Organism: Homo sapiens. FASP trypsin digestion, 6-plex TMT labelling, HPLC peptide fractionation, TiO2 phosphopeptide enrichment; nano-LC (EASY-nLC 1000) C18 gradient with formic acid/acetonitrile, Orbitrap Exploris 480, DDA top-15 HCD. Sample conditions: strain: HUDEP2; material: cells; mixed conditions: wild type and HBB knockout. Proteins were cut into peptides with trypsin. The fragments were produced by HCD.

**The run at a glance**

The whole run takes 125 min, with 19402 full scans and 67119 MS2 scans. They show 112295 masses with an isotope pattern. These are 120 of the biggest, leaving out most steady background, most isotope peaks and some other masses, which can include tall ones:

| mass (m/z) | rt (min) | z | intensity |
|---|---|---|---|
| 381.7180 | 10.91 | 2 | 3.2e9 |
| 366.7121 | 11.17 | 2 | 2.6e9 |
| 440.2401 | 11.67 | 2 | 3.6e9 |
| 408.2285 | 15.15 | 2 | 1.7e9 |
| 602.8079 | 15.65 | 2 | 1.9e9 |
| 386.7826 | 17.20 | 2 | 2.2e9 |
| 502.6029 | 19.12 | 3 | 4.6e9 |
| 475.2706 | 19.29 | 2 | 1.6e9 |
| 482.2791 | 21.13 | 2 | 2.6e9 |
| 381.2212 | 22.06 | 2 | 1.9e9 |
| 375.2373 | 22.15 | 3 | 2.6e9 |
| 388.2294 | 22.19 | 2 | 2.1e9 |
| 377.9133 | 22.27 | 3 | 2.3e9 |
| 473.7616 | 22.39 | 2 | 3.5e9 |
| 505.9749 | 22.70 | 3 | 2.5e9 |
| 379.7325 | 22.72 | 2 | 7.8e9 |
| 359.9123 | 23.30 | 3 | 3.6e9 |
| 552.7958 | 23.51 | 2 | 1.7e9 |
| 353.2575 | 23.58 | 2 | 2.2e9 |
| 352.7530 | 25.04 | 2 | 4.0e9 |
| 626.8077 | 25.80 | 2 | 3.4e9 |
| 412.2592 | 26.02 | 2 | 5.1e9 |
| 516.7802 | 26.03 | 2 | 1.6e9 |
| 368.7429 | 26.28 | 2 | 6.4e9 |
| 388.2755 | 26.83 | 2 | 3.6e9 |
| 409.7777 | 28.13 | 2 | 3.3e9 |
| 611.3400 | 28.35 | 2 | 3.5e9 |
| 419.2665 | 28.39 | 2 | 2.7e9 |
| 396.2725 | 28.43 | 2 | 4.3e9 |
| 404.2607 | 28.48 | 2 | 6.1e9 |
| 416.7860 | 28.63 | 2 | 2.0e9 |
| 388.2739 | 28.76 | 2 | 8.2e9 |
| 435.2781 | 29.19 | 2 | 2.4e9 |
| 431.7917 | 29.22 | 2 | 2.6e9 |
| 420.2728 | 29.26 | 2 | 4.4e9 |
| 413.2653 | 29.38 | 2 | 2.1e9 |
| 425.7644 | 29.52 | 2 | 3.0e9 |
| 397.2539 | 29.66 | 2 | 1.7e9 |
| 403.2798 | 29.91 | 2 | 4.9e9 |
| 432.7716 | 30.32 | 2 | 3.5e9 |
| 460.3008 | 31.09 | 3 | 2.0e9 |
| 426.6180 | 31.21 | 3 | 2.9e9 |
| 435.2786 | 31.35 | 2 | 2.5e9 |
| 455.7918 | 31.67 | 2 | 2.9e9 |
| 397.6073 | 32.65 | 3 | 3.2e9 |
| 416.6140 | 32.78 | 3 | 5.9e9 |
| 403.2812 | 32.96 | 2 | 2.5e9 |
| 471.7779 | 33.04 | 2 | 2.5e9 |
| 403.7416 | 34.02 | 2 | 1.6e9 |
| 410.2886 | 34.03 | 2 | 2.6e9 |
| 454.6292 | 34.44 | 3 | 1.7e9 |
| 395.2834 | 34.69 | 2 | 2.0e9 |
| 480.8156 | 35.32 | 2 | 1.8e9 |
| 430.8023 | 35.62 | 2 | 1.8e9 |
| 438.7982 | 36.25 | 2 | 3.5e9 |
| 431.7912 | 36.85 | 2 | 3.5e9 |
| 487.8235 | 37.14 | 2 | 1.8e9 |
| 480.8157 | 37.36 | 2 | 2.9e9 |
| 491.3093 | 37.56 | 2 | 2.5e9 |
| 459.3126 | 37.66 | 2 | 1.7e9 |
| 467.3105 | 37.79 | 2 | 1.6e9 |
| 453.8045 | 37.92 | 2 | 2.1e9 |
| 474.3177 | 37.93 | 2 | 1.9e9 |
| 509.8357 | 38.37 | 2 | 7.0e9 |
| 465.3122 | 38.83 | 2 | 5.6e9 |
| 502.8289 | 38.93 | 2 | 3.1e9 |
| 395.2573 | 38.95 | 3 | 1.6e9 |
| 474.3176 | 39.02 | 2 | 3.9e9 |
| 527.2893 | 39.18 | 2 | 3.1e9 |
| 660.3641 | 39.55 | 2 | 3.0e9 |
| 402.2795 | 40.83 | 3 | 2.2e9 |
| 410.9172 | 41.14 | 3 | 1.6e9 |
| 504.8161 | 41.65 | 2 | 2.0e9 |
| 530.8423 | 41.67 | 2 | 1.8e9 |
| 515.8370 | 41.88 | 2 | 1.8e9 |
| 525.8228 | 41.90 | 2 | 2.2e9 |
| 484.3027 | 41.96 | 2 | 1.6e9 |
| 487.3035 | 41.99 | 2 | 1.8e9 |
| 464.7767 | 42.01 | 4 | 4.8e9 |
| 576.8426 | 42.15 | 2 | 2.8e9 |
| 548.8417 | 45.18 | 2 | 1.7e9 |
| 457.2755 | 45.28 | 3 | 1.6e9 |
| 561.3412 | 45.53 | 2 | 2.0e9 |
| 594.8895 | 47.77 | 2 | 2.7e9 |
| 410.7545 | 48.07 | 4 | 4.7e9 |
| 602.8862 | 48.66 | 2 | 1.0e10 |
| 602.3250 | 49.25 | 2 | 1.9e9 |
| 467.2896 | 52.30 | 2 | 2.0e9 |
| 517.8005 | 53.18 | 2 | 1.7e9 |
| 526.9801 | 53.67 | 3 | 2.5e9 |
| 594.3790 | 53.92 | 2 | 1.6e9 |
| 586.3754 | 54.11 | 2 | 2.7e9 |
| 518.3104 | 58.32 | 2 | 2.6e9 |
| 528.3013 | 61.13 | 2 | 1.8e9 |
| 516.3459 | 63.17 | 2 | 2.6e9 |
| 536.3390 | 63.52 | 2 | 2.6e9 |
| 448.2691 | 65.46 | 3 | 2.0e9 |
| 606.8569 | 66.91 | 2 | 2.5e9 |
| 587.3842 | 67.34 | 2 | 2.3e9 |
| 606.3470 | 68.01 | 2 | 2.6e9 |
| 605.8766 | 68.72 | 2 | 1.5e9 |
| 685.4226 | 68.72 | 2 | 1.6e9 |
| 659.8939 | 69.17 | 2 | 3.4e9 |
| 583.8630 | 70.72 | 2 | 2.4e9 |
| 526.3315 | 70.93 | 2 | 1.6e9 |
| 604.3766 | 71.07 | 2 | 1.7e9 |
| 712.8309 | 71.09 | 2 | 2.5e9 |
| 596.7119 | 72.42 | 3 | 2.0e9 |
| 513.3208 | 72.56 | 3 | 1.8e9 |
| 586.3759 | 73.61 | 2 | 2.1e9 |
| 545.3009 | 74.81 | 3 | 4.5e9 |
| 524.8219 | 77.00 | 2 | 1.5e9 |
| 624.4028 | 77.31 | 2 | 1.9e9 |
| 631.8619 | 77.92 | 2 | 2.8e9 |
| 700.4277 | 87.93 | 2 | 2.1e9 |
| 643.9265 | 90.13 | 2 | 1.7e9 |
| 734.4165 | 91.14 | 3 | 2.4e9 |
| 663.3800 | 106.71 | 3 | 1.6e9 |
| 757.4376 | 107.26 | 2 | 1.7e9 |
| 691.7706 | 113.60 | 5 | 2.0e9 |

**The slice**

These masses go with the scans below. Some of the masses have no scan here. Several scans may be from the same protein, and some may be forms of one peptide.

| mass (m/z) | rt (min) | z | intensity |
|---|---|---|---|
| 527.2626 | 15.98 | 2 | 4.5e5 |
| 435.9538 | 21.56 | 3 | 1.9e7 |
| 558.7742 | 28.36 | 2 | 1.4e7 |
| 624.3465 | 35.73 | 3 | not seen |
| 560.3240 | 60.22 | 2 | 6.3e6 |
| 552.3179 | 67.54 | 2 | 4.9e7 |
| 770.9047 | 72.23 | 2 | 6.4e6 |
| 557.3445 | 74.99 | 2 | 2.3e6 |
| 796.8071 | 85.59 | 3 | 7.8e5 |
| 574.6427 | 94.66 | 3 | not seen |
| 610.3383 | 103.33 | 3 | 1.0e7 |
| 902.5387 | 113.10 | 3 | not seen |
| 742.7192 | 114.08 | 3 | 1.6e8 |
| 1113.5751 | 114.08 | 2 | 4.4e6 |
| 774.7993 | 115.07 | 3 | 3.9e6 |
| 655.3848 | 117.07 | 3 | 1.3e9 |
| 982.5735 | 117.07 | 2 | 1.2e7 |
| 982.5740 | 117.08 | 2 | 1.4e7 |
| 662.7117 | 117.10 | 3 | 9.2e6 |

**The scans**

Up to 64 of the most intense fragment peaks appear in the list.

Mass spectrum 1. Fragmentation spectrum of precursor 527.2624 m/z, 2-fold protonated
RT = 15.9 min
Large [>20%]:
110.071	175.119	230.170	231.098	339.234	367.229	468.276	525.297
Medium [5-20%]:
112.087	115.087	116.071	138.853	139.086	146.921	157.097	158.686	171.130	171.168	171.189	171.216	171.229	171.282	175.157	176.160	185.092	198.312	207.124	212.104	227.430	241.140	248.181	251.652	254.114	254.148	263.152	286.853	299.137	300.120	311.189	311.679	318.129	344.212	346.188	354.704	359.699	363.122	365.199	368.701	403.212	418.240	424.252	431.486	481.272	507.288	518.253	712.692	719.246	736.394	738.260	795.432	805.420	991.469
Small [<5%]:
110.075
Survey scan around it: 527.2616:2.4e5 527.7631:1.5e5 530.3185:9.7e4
Fragment matches: 231.098 -> y(2); 318.129 -> y(3); 367.229 -> b(1); 468.276 -> b(2); 525.297 -> b(3); 311.679 -> b(4)++; 736.394 -> b(5); 368.701 -> b(5)++; 300.120 -> y(3)-H2O; 507.288 -> b(3)-H2O; 359.699 -> b(5)-H2O++; 805.420 -> b(6)-H2O; 403.212 -> b(6)-H2O++; 339.234 -> a(1); 518.253 -> precursor-H2O++; 157.097 -> internal-SP-CO; 185.092 -> internal-SP; 212.104 -> internal-PN; 299.137 -> internal-PNS; 110.071 -> imm H; 230.170 -> tag ion
Rank 1: [TMT6plex]-HTGPNSPD
ID confidence: 0.98
Source protein: Heterogeneous nuclear ribonucleoprotein H (HNRNPH1, P31943) (or a close relative)

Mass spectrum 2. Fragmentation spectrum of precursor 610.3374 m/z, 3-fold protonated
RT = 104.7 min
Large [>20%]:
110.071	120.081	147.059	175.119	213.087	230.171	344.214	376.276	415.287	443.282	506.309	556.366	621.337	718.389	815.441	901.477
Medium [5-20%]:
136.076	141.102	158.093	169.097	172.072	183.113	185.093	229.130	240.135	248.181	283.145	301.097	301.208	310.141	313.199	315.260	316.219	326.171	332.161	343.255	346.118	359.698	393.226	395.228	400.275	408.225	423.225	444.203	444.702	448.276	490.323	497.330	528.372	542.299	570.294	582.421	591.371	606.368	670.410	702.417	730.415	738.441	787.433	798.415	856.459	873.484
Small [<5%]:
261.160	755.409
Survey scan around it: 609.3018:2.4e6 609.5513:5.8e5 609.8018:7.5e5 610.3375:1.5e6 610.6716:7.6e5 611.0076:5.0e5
Fragment matches: 175.119 -> y(1); 393.226 -> y(3); 506.309 -> y(4); 621.337 -> y(5); 718.389 -> y(6); 359.698 -> y(6)++; 815.441 -> y(7); 408.225 -> y(7)++; 344.214 -> b(1); 443.282 -> b(2); 556.366 -> b(3); 730.415 -> b(4); 787.433 -> b(5); 901.477 -> b(6); 158.093 -> y(1)-NH3; 229.130 -> y(2)-NH3; 798.415 -> y(7)-NH3; 316.219 -> a(1); 415.287 -> a(2); 528.372 -> a(3); 702.417 -> a(4); 873.484 -> a(6); 172.072 -> internal-GN; 185.093 -> internal-PD-CO; 213.087 -> internal-PD; 261.160 -> internal-LF; 310.141 -> internal-PPD; 326.171 -> internal-PDL; 346.118 -> internal-C[+71.0371]GN; 423.225 -> internal-IPPD; 570.294 -> internal-PPDLF; 120.081 -> imm F; 230.171 -> tag ion
Rank 1: [+229.1629]-NVLC[+71.0371]GNIPPDLFAR
ID confidence: 0.90
Source protein: Transcription elongation factor A protein 1 (TCEA1, P23193)

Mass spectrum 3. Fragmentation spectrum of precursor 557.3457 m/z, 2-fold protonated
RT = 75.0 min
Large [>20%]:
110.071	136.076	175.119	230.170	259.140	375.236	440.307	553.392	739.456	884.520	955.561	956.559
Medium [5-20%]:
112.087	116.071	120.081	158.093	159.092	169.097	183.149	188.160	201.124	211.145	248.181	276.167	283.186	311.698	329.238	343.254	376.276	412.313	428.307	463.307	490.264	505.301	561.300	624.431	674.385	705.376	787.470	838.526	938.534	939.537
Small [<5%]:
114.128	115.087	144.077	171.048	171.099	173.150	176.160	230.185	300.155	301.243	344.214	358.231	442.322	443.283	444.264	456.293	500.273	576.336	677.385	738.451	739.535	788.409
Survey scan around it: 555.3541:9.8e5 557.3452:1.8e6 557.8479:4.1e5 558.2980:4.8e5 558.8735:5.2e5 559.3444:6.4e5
Fragment matches: 175.119 -> y(1); 276.167 -> y(2); 375.236 -> y(3); 490.264 -> y(4); 561.300 -> y(5); 674.385 -> y(6); 787.470 -> y(7); 440.307 -> b(2); 553.392 -> b(3); 624.431 -> b(4); 739.456 -> b(5); 838.526 -> b(6); 158.093 -> y(1)-NH3; 259.140 -> y(2)-NH3; 412.313 -> a(2); 201.124 -> internal-VT; 300.155 -> internal-LAD; 112.087 -> imm R-NH3; 230.170 -> tag ion
Rank 1: [TMT6plex]-PLLADVTR
ID confidence: 0.99
Source protein: Peroxiredoxin-2 (PRDX2, P32119)

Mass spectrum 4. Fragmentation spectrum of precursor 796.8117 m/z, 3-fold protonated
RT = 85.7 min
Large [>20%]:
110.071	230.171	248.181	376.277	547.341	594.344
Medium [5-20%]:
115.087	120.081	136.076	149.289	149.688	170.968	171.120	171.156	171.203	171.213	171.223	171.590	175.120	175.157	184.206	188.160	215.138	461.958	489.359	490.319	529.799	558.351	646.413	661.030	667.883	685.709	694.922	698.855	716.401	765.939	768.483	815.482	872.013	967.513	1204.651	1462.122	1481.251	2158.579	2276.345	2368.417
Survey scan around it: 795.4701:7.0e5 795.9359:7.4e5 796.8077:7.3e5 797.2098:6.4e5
Fragment matches: 376.277 -> y(1); 490.319 -> y(2); 547.341 -> y(3); 646.413 -> y(4); 594.344 -> b(6)++; 667.883 -> b(7)++; 716.401 -> b(8)++; 765.939 -> b(9)++; 815.482 -> b(10)++; 872.013 -> b(11)++; 120.081 -> imm F; 230.171 -> tag ion
Rank 1: [TMT6plex]-VK[TMT6plex]DRDDFPVVLVGNK[TMT6plex]
ID confidence: 0.99
Source protein: Ras-related protein R-Ras (RRAS, P10301)

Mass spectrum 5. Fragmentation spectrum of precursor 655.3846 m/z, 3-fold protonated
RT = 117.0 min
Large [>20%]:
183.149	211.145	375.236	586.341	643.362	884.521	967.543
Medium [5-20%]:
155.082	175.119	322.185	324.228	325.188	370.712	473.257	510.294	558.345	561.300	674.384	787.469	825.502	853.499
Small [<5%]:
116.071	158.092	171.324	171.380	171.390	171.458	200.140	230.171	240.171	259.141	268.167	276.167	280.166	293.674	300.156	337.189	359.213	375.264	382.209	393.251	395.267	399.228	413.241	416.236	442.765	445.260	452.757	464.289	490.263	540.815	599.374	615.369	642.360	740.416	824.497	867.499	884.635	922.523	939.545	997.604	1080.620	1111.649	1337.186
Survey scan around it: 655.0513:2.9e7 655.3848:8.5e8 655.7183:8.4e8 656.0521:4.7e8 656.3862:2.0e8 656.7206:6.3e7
Relative to scan 3, the neutral mass is about 850.46 Da heavier. Shared peaks include scan 3's y(1), y(2), y(3), y(4), y(5), y(6) and y(7).
Fragment matches: 175.119 -> y(1); 276.167 -> y(2); 375.236 -> y(3); 490.263 -> y(4); 561.300 -> y(5); 674.384 -> y(6); 787.469 -> y(7); 884.521 -> y(8); 442.765 -> y(8)++; 997.604 -> y(9); 1111.649 -> y(10); 359.213 -> b(1); 416.236 -> b(2); 473.257 -> b(3); 586.341 -> b(4); 643.362 -> b(5); 740.416 -> b(6); 853.499 -> b(7); 967.543 -> b(8); 1080.620 -> b(9); 158.092 -> y(1)-NH3; 259.141 -> y(2)-NH3; 867.499 -> y(8)-NH3; 445.260 -> a(3); 558.345 -> a(4); 615.369 -> a(5); 825.502 -> a(7); 939.545 -> a(8); 155.082 -> internal-GP; 183.149 -> internal-PL-CO; 211.145 -> internal-PL; 268.167 -> internal-LGP; 300.156 -> internal-LAD; 324.228 -> internal-IPL; 325.188 -> internal-PLN; 382.209 -> internal-GPLN; 395.267 -> internal-PLLA; 399.228 -> internal-LADV; 413.241 -> internal-LLAD; 510.294 -> internal-PLLAD; 230.171 -> tag ion
Rank 1: [TMT6plex]-EGGLGPLNIPLLADVTR
ID confidence: 0.99
Source protein: Peroxiredoxin-2 (PRDX2, P32119)

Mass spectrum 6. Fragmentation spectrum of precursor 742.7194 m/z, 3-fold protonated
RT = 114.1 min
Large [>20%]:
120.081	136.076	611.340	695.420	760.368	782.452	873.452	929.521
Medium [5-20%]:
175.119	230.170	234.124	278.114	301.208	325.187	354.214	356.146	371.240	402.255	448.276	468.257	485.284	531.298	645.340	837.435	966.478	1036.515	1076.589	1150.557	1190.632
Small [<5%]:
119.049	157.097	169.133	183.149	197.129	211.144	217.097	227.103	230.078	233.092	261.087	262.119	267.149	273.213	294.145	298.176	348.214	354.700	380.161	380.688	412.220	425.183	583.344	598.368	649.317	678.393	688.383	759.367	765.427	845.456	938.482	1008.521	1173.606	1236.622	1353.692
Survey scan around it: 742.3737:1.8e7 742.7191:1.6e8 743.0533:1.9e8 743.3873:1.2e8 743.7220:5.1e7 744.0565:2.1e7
Fragment matches: 175.119 -> y(1); 371.240 -> y(3); 485.284 -> y(4); 598.368 -> y(5); 695.420 -> y(6); 348.214 -> y(6)++; 782.452 -> y(7); 929.521 -> y(8); 1076.589 -> y(9); 1190.632 -> y(10); 1353.692 -> y(11); 301.208 -> b(1); 402.255 -> b(2); 531.298 -> b(3); 645.340 -> b(4); 760.368 -> b(5); 873.452 -> b(6); 1036.515 -> b(7); 1150.557 -> b(8); 354.214 -> y(3)-NH3; 468.257 -> y(4)-NH3; 678.393 -> y(6)-NH3; 765.427 -> y(7)-NH3; 1173.606 -> y(10)-NH3; 273.213 -> a(1); 845.456 -> a(6); 1008.521 -> a(7); 169.133 -> internal-PV-CO; 183.149 -> internal-PL-CO; 197.129 -> internal-PV; 211.144 -> internal-PL; 230.078 -> internal-ND; 234.124 -> internal-NF-CO; 262.119 -> internal-NF; 278.114 -> internal-YN; 298.176 -> internal-SPL; 325.187 -> internal-PLN; 412.220 -> internal-SPLN; 425.183 -> internal-YNF; 120.081 -> imm F; 136.076 -> imm Y; 230.170 -> tag ion
Rank 1: [TMT6plex]-ATENDIYNFFSPLNPVR
ID confidence: 0.99
Source protein: Heterogeneous nuclear ribonucleoprotein H (HNRNPH1, P31943) (or a close relative)

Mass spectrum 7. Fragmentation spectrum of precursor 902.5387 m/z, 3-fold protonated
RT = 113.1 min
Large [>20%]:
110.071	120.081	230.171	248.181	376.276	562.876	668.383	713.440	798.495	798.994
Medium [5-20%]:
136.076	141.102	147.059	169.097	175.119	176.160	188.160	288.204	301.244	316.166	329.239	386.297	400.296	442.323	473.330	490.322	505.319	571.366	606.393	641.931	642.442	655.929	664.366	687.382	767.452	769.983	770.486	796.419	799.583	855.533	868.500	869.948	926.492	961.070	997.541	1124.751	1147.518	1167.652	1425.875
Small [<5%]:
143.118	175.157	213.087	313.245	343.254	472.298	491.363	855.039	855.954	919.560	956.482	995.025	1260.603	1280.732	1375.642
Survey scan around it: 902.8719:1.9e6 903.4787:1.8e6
Fragment matches: 376.276 -> y(1); 505.319 -> y(2); 668.383 -> y(3); 767.452 -> y(4); 868.500 -> y(5); 997.541 -> y(6); 1167.652 -> y(8); 1280.732 -> y(9); 329.239 -> b(1); 442.323 -> b(2); 799.583 -> b(3); 400.296 -> b(3)++; 1124.751 -> b(6); 562.876 -> b(6)++; 606.393 -> b(7)++; 655.929 -> b(8)++; 1425.875 -> b(9); 713.440 -> b(9)++; 769.983 -> b(10)++; 798.495 -> b(11)++; 855.039 -> b(12)++; 919.560 -> b(13)++; 961.070 -> b(14)-H2O++; 301.244 -> a(1); 136.076 -> imm Y; 230.171 -> tag ion; 770.486 -> b(10)++ iso1; 798.994 -> b(11)++ iso1; 855.533 -> b(12)++ iso1
Rank 1: [TMT6plex]-VLK[TMT6plex]PLDSVDLGLETVYEK[TMT6plex]
ID confidence: 0.99
Source protein: Mitochondrial ubiquitin ligase activator of NFKB 1 (MUL1, Q969V5)

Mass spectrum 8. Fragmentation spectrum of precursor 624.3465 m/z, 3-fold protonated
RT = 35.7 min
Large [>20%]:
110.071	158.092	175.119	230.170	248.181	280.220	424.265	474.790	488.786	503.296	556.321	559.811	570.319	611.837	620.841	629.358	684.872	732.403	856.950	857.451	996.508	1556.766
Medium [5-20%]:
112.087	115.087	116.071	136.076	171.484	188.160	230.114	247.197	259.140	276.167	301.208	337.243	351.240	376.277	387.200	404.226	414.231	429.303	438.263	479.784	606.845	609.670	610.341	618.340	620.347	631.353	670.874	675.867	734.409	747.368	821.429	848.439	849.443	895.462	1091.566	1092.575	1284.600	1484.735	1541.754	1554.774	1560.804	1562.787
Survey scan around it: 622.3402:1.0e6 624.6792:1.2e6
Fragment matches: 175.119 -> y(1); 276.167 -> y(2); 404.226 -> y(3); 503.296 -> y(4); 631.353 -> y(5); 732.403 -> y(6); 895.462 -> y(7); 996.508 -> y(8); 1284.600 -> y(10); 351.240 -> b(2)++; 438.263 -> b(3)++; 488.786 -> b(4)++; 570.319 -> b(5)++; 620.841 -> b(6)++; 684.872 -> b(7)++; 734.409 -> b(8)++; 158.092 -> y(1)-NH3; 259.140 -> y(2)-NH3; 387.200 -> y(3)-NH3; 479.784 -> b(4)-H2O++; 611.837 -> b(6)-H2O++; 675.867 -> b(7)-H2O++; 618.340 -> precursor-H2O+++; 230.114 -> internal-TQ; 112.087 -> imm R-NH3; 136.076 -> imm Y; 230.170 -> tag ion
Rank 1: [+229.1629]-K[+229.1629]NC[+71.0371]TYTQVQTR
ID confidence: 0.90
Source protein: Transcription elongation factor A protein 1 (TCEA1, P23193) (or a close relative)

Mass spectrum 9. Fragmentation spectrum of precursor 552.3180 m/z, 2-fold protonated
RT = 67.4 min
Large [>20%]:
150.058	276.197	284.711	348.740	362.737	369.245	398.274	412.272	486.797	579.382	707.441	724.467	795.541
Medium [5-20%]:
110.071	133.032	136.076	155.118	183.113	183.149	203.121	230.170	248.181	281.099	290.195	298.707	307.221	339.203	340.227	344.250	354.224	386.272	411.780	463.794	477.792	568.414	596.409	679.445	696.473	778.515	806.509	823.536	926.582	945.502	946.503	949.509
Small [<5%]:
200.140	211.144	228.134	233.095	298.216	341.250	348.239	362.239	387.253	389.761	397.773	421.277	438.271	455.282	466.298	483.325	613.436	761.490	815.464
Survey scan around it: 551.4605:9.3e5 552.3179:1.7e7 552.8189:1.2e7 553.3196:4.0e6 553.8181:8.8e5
Fragment matches: 150.058 -> y(1); 281.099 -> y(2); 386.272 -> b(1); 483.325 -> b(2); 596.409 -> b(3); 724.467 -> b(4); 362.737 -> b(4)++; 823.536 -> b(5); 412.272 -> b(5)++; 477.792 -> b(6)++; 466.298 -> b(2)-NH3; 579.382 -> b(3)-NH3; 707.441 -> b(4)-NH3; 354.224 -> b(4)-NH3++; 806.509 -> b(5)-NH3; 568.414 -> a(3); 696.473 -> a(4); 795.541 -> a(5); 339.203 -> internal-PIQ; 438.271 -> internal-PIQV; 230.170 -> tag ion
Rank 1: [TMT6plex]-RPIQVMM
ID confidence: 0.99
Source protein: Cyclin-dependent kinase inhibitor 2A (CDKN2A, P42771)

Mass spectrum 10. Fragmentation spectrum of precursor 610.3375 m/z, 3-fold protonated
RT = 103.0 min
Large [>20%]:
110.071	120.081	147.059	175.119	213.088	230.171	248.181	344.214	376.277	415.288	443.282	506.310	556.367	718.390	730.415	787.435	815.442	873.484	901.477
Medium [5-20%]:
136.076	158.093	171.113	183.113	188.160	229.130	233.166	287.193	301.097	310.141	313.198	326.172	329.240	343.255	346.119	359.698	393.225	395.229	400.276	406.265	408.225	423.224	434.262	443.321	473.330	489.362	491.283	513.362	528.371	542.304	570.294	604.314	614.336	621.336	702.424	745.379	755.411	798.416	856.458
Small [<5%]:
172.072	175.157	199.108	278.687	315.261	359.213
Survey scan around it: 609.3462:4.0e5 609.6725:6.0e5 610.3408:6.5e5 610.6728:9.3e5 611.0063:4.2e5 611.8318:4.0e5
The same precursor as scan 2, but 2 min earlier. Shared peaks include scan 2's y(1), y(3), y(4), y(5), y(6), y(6)++, y(7) and y(7)++.
Fragment matches: 175.119 -> y(1); 393.225 -> y(3); 506.310 -> y(4); 621.336 -> y(5); 718.390 -> y(6); 359.698 -> y(6)++; 815.442 -> y(7); 408.225 -> y(7)++; 344.214 -> b(1); 443.282 -> b(2); 556.367 -> b(3); 730.415 -> b(4); 787.435 -> b(5); 901.477 -> b(6); 158.093 -> y(1)-NH3; 229.130 -> y(2)-NH3; 604.314 -> y(5)-NH3; 798.416 -> y(7)-NH3; 415.288 -> a(2); 528.371 -> a(3); 873.484 -> a(6); 172.072 -> internal-GN; 213.088 -> internal-PD; 310.141 -> internal-PPD; 326.172 -> internal-PDL; 346.119 -> internal-C[+71.0371]GN; 423.224 -> internal-IPPD; 570.294 -> internal-PPDLF; 120.081 -> imm F; 230.171 -> tag ion
Rank 1: [+229.1629]-NVLC[+71.0371]GNIPPDLFAR
ID confidence: 0.90
Source protein: Transcription elongation factor A protein 1 (TCEA1, P23193)

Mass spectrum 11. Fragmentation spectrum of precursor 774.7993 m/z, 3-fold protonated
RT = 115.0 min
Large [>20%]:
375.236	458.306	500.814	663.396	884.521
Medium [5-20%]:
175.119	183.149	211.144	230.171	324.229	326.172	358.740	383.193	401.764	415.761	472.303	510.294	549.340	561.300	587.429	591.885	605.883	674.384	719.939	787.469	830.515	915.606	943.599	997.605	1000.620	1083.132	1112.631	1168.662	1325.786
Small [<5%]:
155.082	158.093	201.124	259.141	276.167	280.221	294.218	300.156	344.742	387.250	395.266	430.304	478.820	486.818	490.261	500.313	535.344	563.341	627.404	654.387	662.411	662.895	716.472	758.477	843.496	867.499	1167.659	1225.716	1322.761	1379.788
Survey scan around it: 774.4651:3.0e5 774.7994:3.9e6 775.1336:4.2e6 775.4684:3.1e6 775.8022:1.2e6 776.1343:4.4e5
Against scan 5, this peptide measures about 358.24 Da heavier. Recurring here: scan 5's y(2), y(3), y(4), y(5), y(6), y(7), y(8) and y(9). Shifted by that mass: that scan's b(8) to 1325.786 (b(9) here).
Fragment matches: 175.119 -> y(1); 276.167 -> y(2); 375.236 -> y(3); 490.261 -> y(4); 561.300 -> y(5); 674.384 -> y(6); 787.469 -> y(7); 884.521 -> y(8); 997.605 -> y(9); 1112.631 -> y(10); 1225.716 -> y(11); 1322.761 -> y(12); 1379.788 -> y(13); 587.429 -> b(1); 294.218 -> b(1)++; 716.472 -> b(2); 358.740 -> b(2)++; 387.250 -> b(3)++; 830.515 -> b(4); 415.761 -> b(4)++; 943.599 -> b(5); 472.303 -> b(5)++; 1000.620 -> b(6); 500.814 -> b(6)++; 549.340 -> b(7)++; 605.883 -> b(8)++; 1325.786 -> b(9); 663.396 -> b(9)++; 719.939 -> b(10)++; 158.093 -> y(1)-NH3; 259.141 -> y(2)-NH3; 867.499 -> y(8)-NH3; 654.387 -> b(9)-H2O++; 915.606 -> a(5); 155.082 -> internal-GP; 183.149 -> internal-PL-CO; 201.124 -> internal-VT; 211.144 -> internal-PL; 300.156 -> internal-LAD; 324.229 -> internal-IPL; 326.172 -> internal-PLN[Deamidated]; 383.193 -> internal-GPLN[Deamidated]; 395.266 -> internal-PLLA; 510.294 -> internal-PLLAD; 230.171 -> tag ion
Rank 1: [TMT6plex]-K[TMT6plex]EGGLGPLN[Deamidated]IPLLADVTR
ID confidence: 0.99
Source protein: Peroxiredoxin-2 (PRDX2, P32119)

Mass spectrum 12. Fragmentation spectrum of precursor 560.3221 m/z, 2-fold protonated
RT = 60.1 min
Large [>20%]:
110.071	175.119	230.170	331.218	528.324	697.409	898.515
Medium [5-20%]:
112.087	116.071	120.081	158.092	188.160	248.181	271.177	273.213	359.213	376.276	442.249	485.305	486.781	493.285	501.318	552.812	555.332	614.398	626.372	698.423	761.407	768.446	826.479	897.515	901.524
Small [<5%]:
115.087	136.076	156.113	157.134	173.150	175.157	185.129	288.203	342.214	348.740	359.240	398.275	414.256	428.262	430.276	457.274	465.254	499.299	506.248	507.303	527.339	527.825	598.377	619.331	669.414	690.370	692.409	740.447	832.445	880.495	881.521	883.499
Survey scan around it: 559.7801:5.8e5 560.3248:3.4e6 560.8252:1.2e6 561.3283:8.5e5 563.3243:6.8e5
Fragment matches: 175.119 -> y(1); 288.203 -> y(2); 359.240 -> y(3); 430.276 -> y(4); 501.318 -> y(5); 614.398 -> y(6); 359.213 -> b(1); 506.248 -> b(2); 619.331 -> b(3); 690.370 -> b(4); 761.407 -> b(5); 832.445 -> b(6); 158.092 -> y(1)-NH3; 271.177 -> y(2)-NH3; 342.214 -> y(3)-NH3; 442.249 -> b(2)-CH4SO; 555.332 -> b(3)-CH4SO; 626.372 -> b(4)-CH4SO; 697.409 -> b(5)-CH4SO; 768.446 -> b(6)-CH4SO; 331.218 -> a(1); 528.324 -> precursor-CH4SO++; 112.087 -> imm R-NH3; 230.170 -> tag ion
Rank 1: [TMT6plex]-EM[Oxidation]LAAALR
ID confidence: 0.99
Source protein: Transcription elongation factor A protein 1 (TCEA1, P23193)

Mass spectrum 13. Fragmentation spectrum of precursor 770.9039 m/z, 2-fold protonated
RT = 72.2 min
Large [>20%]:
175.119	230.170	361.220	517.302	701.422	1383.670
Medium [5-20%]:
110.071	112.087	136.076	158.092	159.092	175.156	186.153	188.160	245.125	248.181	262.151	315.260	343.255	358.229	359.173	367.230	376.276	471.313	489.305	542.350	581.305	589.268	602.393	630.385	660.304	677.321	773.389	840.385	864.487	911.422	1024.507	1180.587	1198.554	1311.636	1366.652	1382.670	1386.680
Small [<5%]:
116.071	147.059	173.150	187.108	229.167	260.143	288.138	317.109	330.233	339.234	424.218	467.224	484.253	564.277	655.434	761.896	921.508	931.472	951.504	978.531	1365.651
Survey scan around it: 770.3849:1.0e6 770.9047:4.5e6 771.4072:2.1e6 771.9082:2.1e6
Fragment matches: 175.119 -> y(1); 262.151 -> y(2); 361.220 -> y(3); 677.321 -> y(7); 840.385 -> y(8); 911.422 -> y(9); 1024.507 -> y(10); 1198.554 -> y(11); 343.255 -> b(1); 517.302 -> b(2); 630.385 -> b(3); 701.422 -> b(4); 864.487 -> b(5); 921.508 -> b(6); 978.531 -> b(7); 1180.587 -> b(9); 158.092 -> y(1)-NH3; 245.125 -> y(2)-NH3; 315.260 -> a(1); 489.305 -> a(2); 602.393 -> a(3); 761.896 -> precursor-H2O++; 187.108 -> internal-VS; 260.143 -> internal-C[+71.0371]L-CO; 288.138 -> internal-C[+71.0371]L; 317.109 -> internal-GGSD; 359.173 -> internal-C[+71.0371]LA; 112.087 -> imm R-NH3; 136.076 -> imm Y; 230.170 -> tag ion
Rank 1: [+229.1629]-LC[+71.0371]LAYGGSDVSR
ID confidence: 0.90
Source protein: Actin-related protein 8 (ACTR8, Q9H981)

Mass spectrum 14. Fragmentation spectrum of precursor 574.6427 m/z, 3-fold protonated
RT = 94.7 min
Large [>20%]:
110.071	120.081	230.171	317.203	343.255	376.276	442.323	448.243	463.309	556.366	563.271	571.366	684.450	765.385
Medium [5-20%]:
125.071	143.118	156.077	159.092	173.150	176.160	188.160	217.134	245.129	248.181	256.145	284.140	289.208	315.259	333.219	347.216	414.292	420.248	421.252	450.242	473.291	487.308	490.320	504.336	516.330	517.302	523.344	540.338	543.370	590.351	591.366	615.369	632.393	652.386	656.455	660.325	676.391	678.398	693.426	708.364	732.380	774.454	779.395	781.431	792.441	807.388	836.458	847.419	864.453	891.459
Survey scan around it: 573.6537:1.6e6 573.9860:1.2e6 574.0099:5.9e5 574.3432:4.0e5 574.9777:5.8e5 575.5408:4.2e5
Fragment matches: 376.276 -> y(1); 504.336 -> y(2); 632.393 -> y(3); 317.203 -> b(1); 448.243 -> b(2); 563.271 -> b(3); 660.325 -> b(4); 807.388 -> b(5); 487.308 -> y(2)-NH3; 615.369 -> y(3)-NH3; 289.208 -> a(1); 420.248 -> a(2); 779.395 -> a(5); 120.081 -> imm F; 159.092 -> imm W; 230.171 -> tag ion
Rank 1: [TMT6plex]-SMDPFPWQQK[TMT6plex]
ID confidence: 0.99
Source protein: Isoform 3 of LIM domain kinase 2 (LIMK2, P53671-3) (or a close relative)

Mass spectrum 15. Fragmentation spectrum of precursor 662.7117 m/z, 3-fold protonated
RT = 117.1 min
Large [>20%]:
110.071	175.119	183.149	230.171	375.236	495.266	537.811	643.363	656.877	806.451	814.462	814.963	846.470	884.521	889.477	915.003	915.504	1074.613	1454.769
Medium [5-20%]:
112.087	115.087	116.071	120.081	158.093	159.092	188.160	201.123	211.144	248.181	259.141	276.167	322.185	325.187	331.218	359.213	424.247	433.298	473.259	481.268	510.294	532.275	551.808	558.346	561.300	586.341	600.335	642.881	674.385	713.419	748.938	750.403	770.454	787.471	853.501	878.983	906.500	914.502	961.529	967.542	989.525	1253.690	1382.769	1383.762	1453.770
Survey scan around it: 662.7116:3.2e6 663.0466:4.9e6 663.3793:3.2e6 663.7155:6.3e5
Fragment matches: nothing assigned
Rank 1: unknown

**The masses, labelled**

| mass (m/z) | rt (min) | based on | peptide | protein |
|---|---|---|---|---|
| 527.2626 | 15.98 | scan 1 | [TMT6plex]-HTGPNSPD | HNRNPH1 (or a close relative) |
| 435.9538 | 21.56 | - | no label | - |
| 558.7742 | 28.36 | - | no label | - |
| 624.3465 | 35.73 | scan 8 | [+229.1629]-K[+229.1629]NC[+71.0371]TYTQVQTR | TCEA1 (or a close relative) |
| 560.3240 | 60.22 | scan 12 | [TMT6plex]-EM[Oxidation]LAAALR | TCEA1 |
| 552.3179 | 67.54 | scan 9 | [TMT6plex]-RPIQVMM | CDKN2A |
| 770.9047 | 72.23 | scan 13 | [+229.1629]-LC[+71.0371]LAYGGSDVSR | ACTR8 |
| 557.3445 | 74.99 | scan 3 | [TMT6plex]-PLLADVTR | PRDX2 |
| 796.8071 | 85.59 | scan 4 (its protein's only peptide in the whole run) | [TMT6plex]-VK[TMT6plex]DRDDFPVVLVGNK[TMT6plex] | RRAS (rests on one peptide) |
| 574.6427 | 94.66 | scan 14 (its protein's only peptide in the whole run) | [TMT6plex]-SMDPFPWQQK[TMT6plex] | LIMK2 (or a close relative) (rests on one peptide) |
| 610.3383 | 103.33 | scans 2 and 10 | [+229.1629]-NVLC[+71.0371]GNIPPDLFAR | TCEA1 |
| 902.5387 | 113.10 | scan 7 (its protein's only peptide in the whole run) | [TMT6plex]-VLK[TMT6plex]PLDSVDLGLETVYEK[TMT6plex] | MUL1 (rests on one peptide) |
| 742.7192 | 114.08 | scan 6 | [TMT6plex]-ATENDIYNFFSPLNPVR | HNRNPH1 (or a close relative) |
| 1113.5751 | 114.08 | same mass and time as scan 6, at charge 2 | [TMT6plex]-ATENDIYNFFSPLNPVR | HNRNPH1 (or a close relative) |
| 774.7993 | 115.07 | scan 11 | [TMT6plex]-K[TMT6plex]EGGLGPLN[Deamidated]IPLLADVTR | PRDX2 |
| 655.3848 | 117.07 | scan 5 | [TMT6plex]-EGGLGPLNIPLLADVTR | PRDX2 |
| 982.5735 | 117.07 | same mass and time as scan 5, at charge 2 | [TMT6plex]-EGGLGPLNIPLLADVTR | PRDX2 |
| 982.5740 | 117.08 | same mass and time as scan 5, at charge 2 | [TMT6plex]-EGGLGPLNIPLLADVTR | PRDX2 |
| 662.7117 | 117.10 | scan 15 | no label | - |

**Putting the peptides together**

- Scans 1 and 6: 2 peptides of Heterogeneous nuclear ribonucleoprotein H (HNRNPH1, P31943). These scans cover residues 99-106 and 300-316 of its 449 residues. Each could also come from a close relative.
- Scans 2, 8, 10 and 12: 3 peptides of Transcription elongation factor A protein 1 (TCEA1, P23193). These scans cover residues 146-153, 209-222 and 269-279 of its 301 residues. 1 of the peptides could also come from a close relative.
- Scans 3, 5 and 11: 3 peptides of Peroxiredoxin-2 (PRDX2, P32119). These scans cover residues 92-109 of its 198 residues.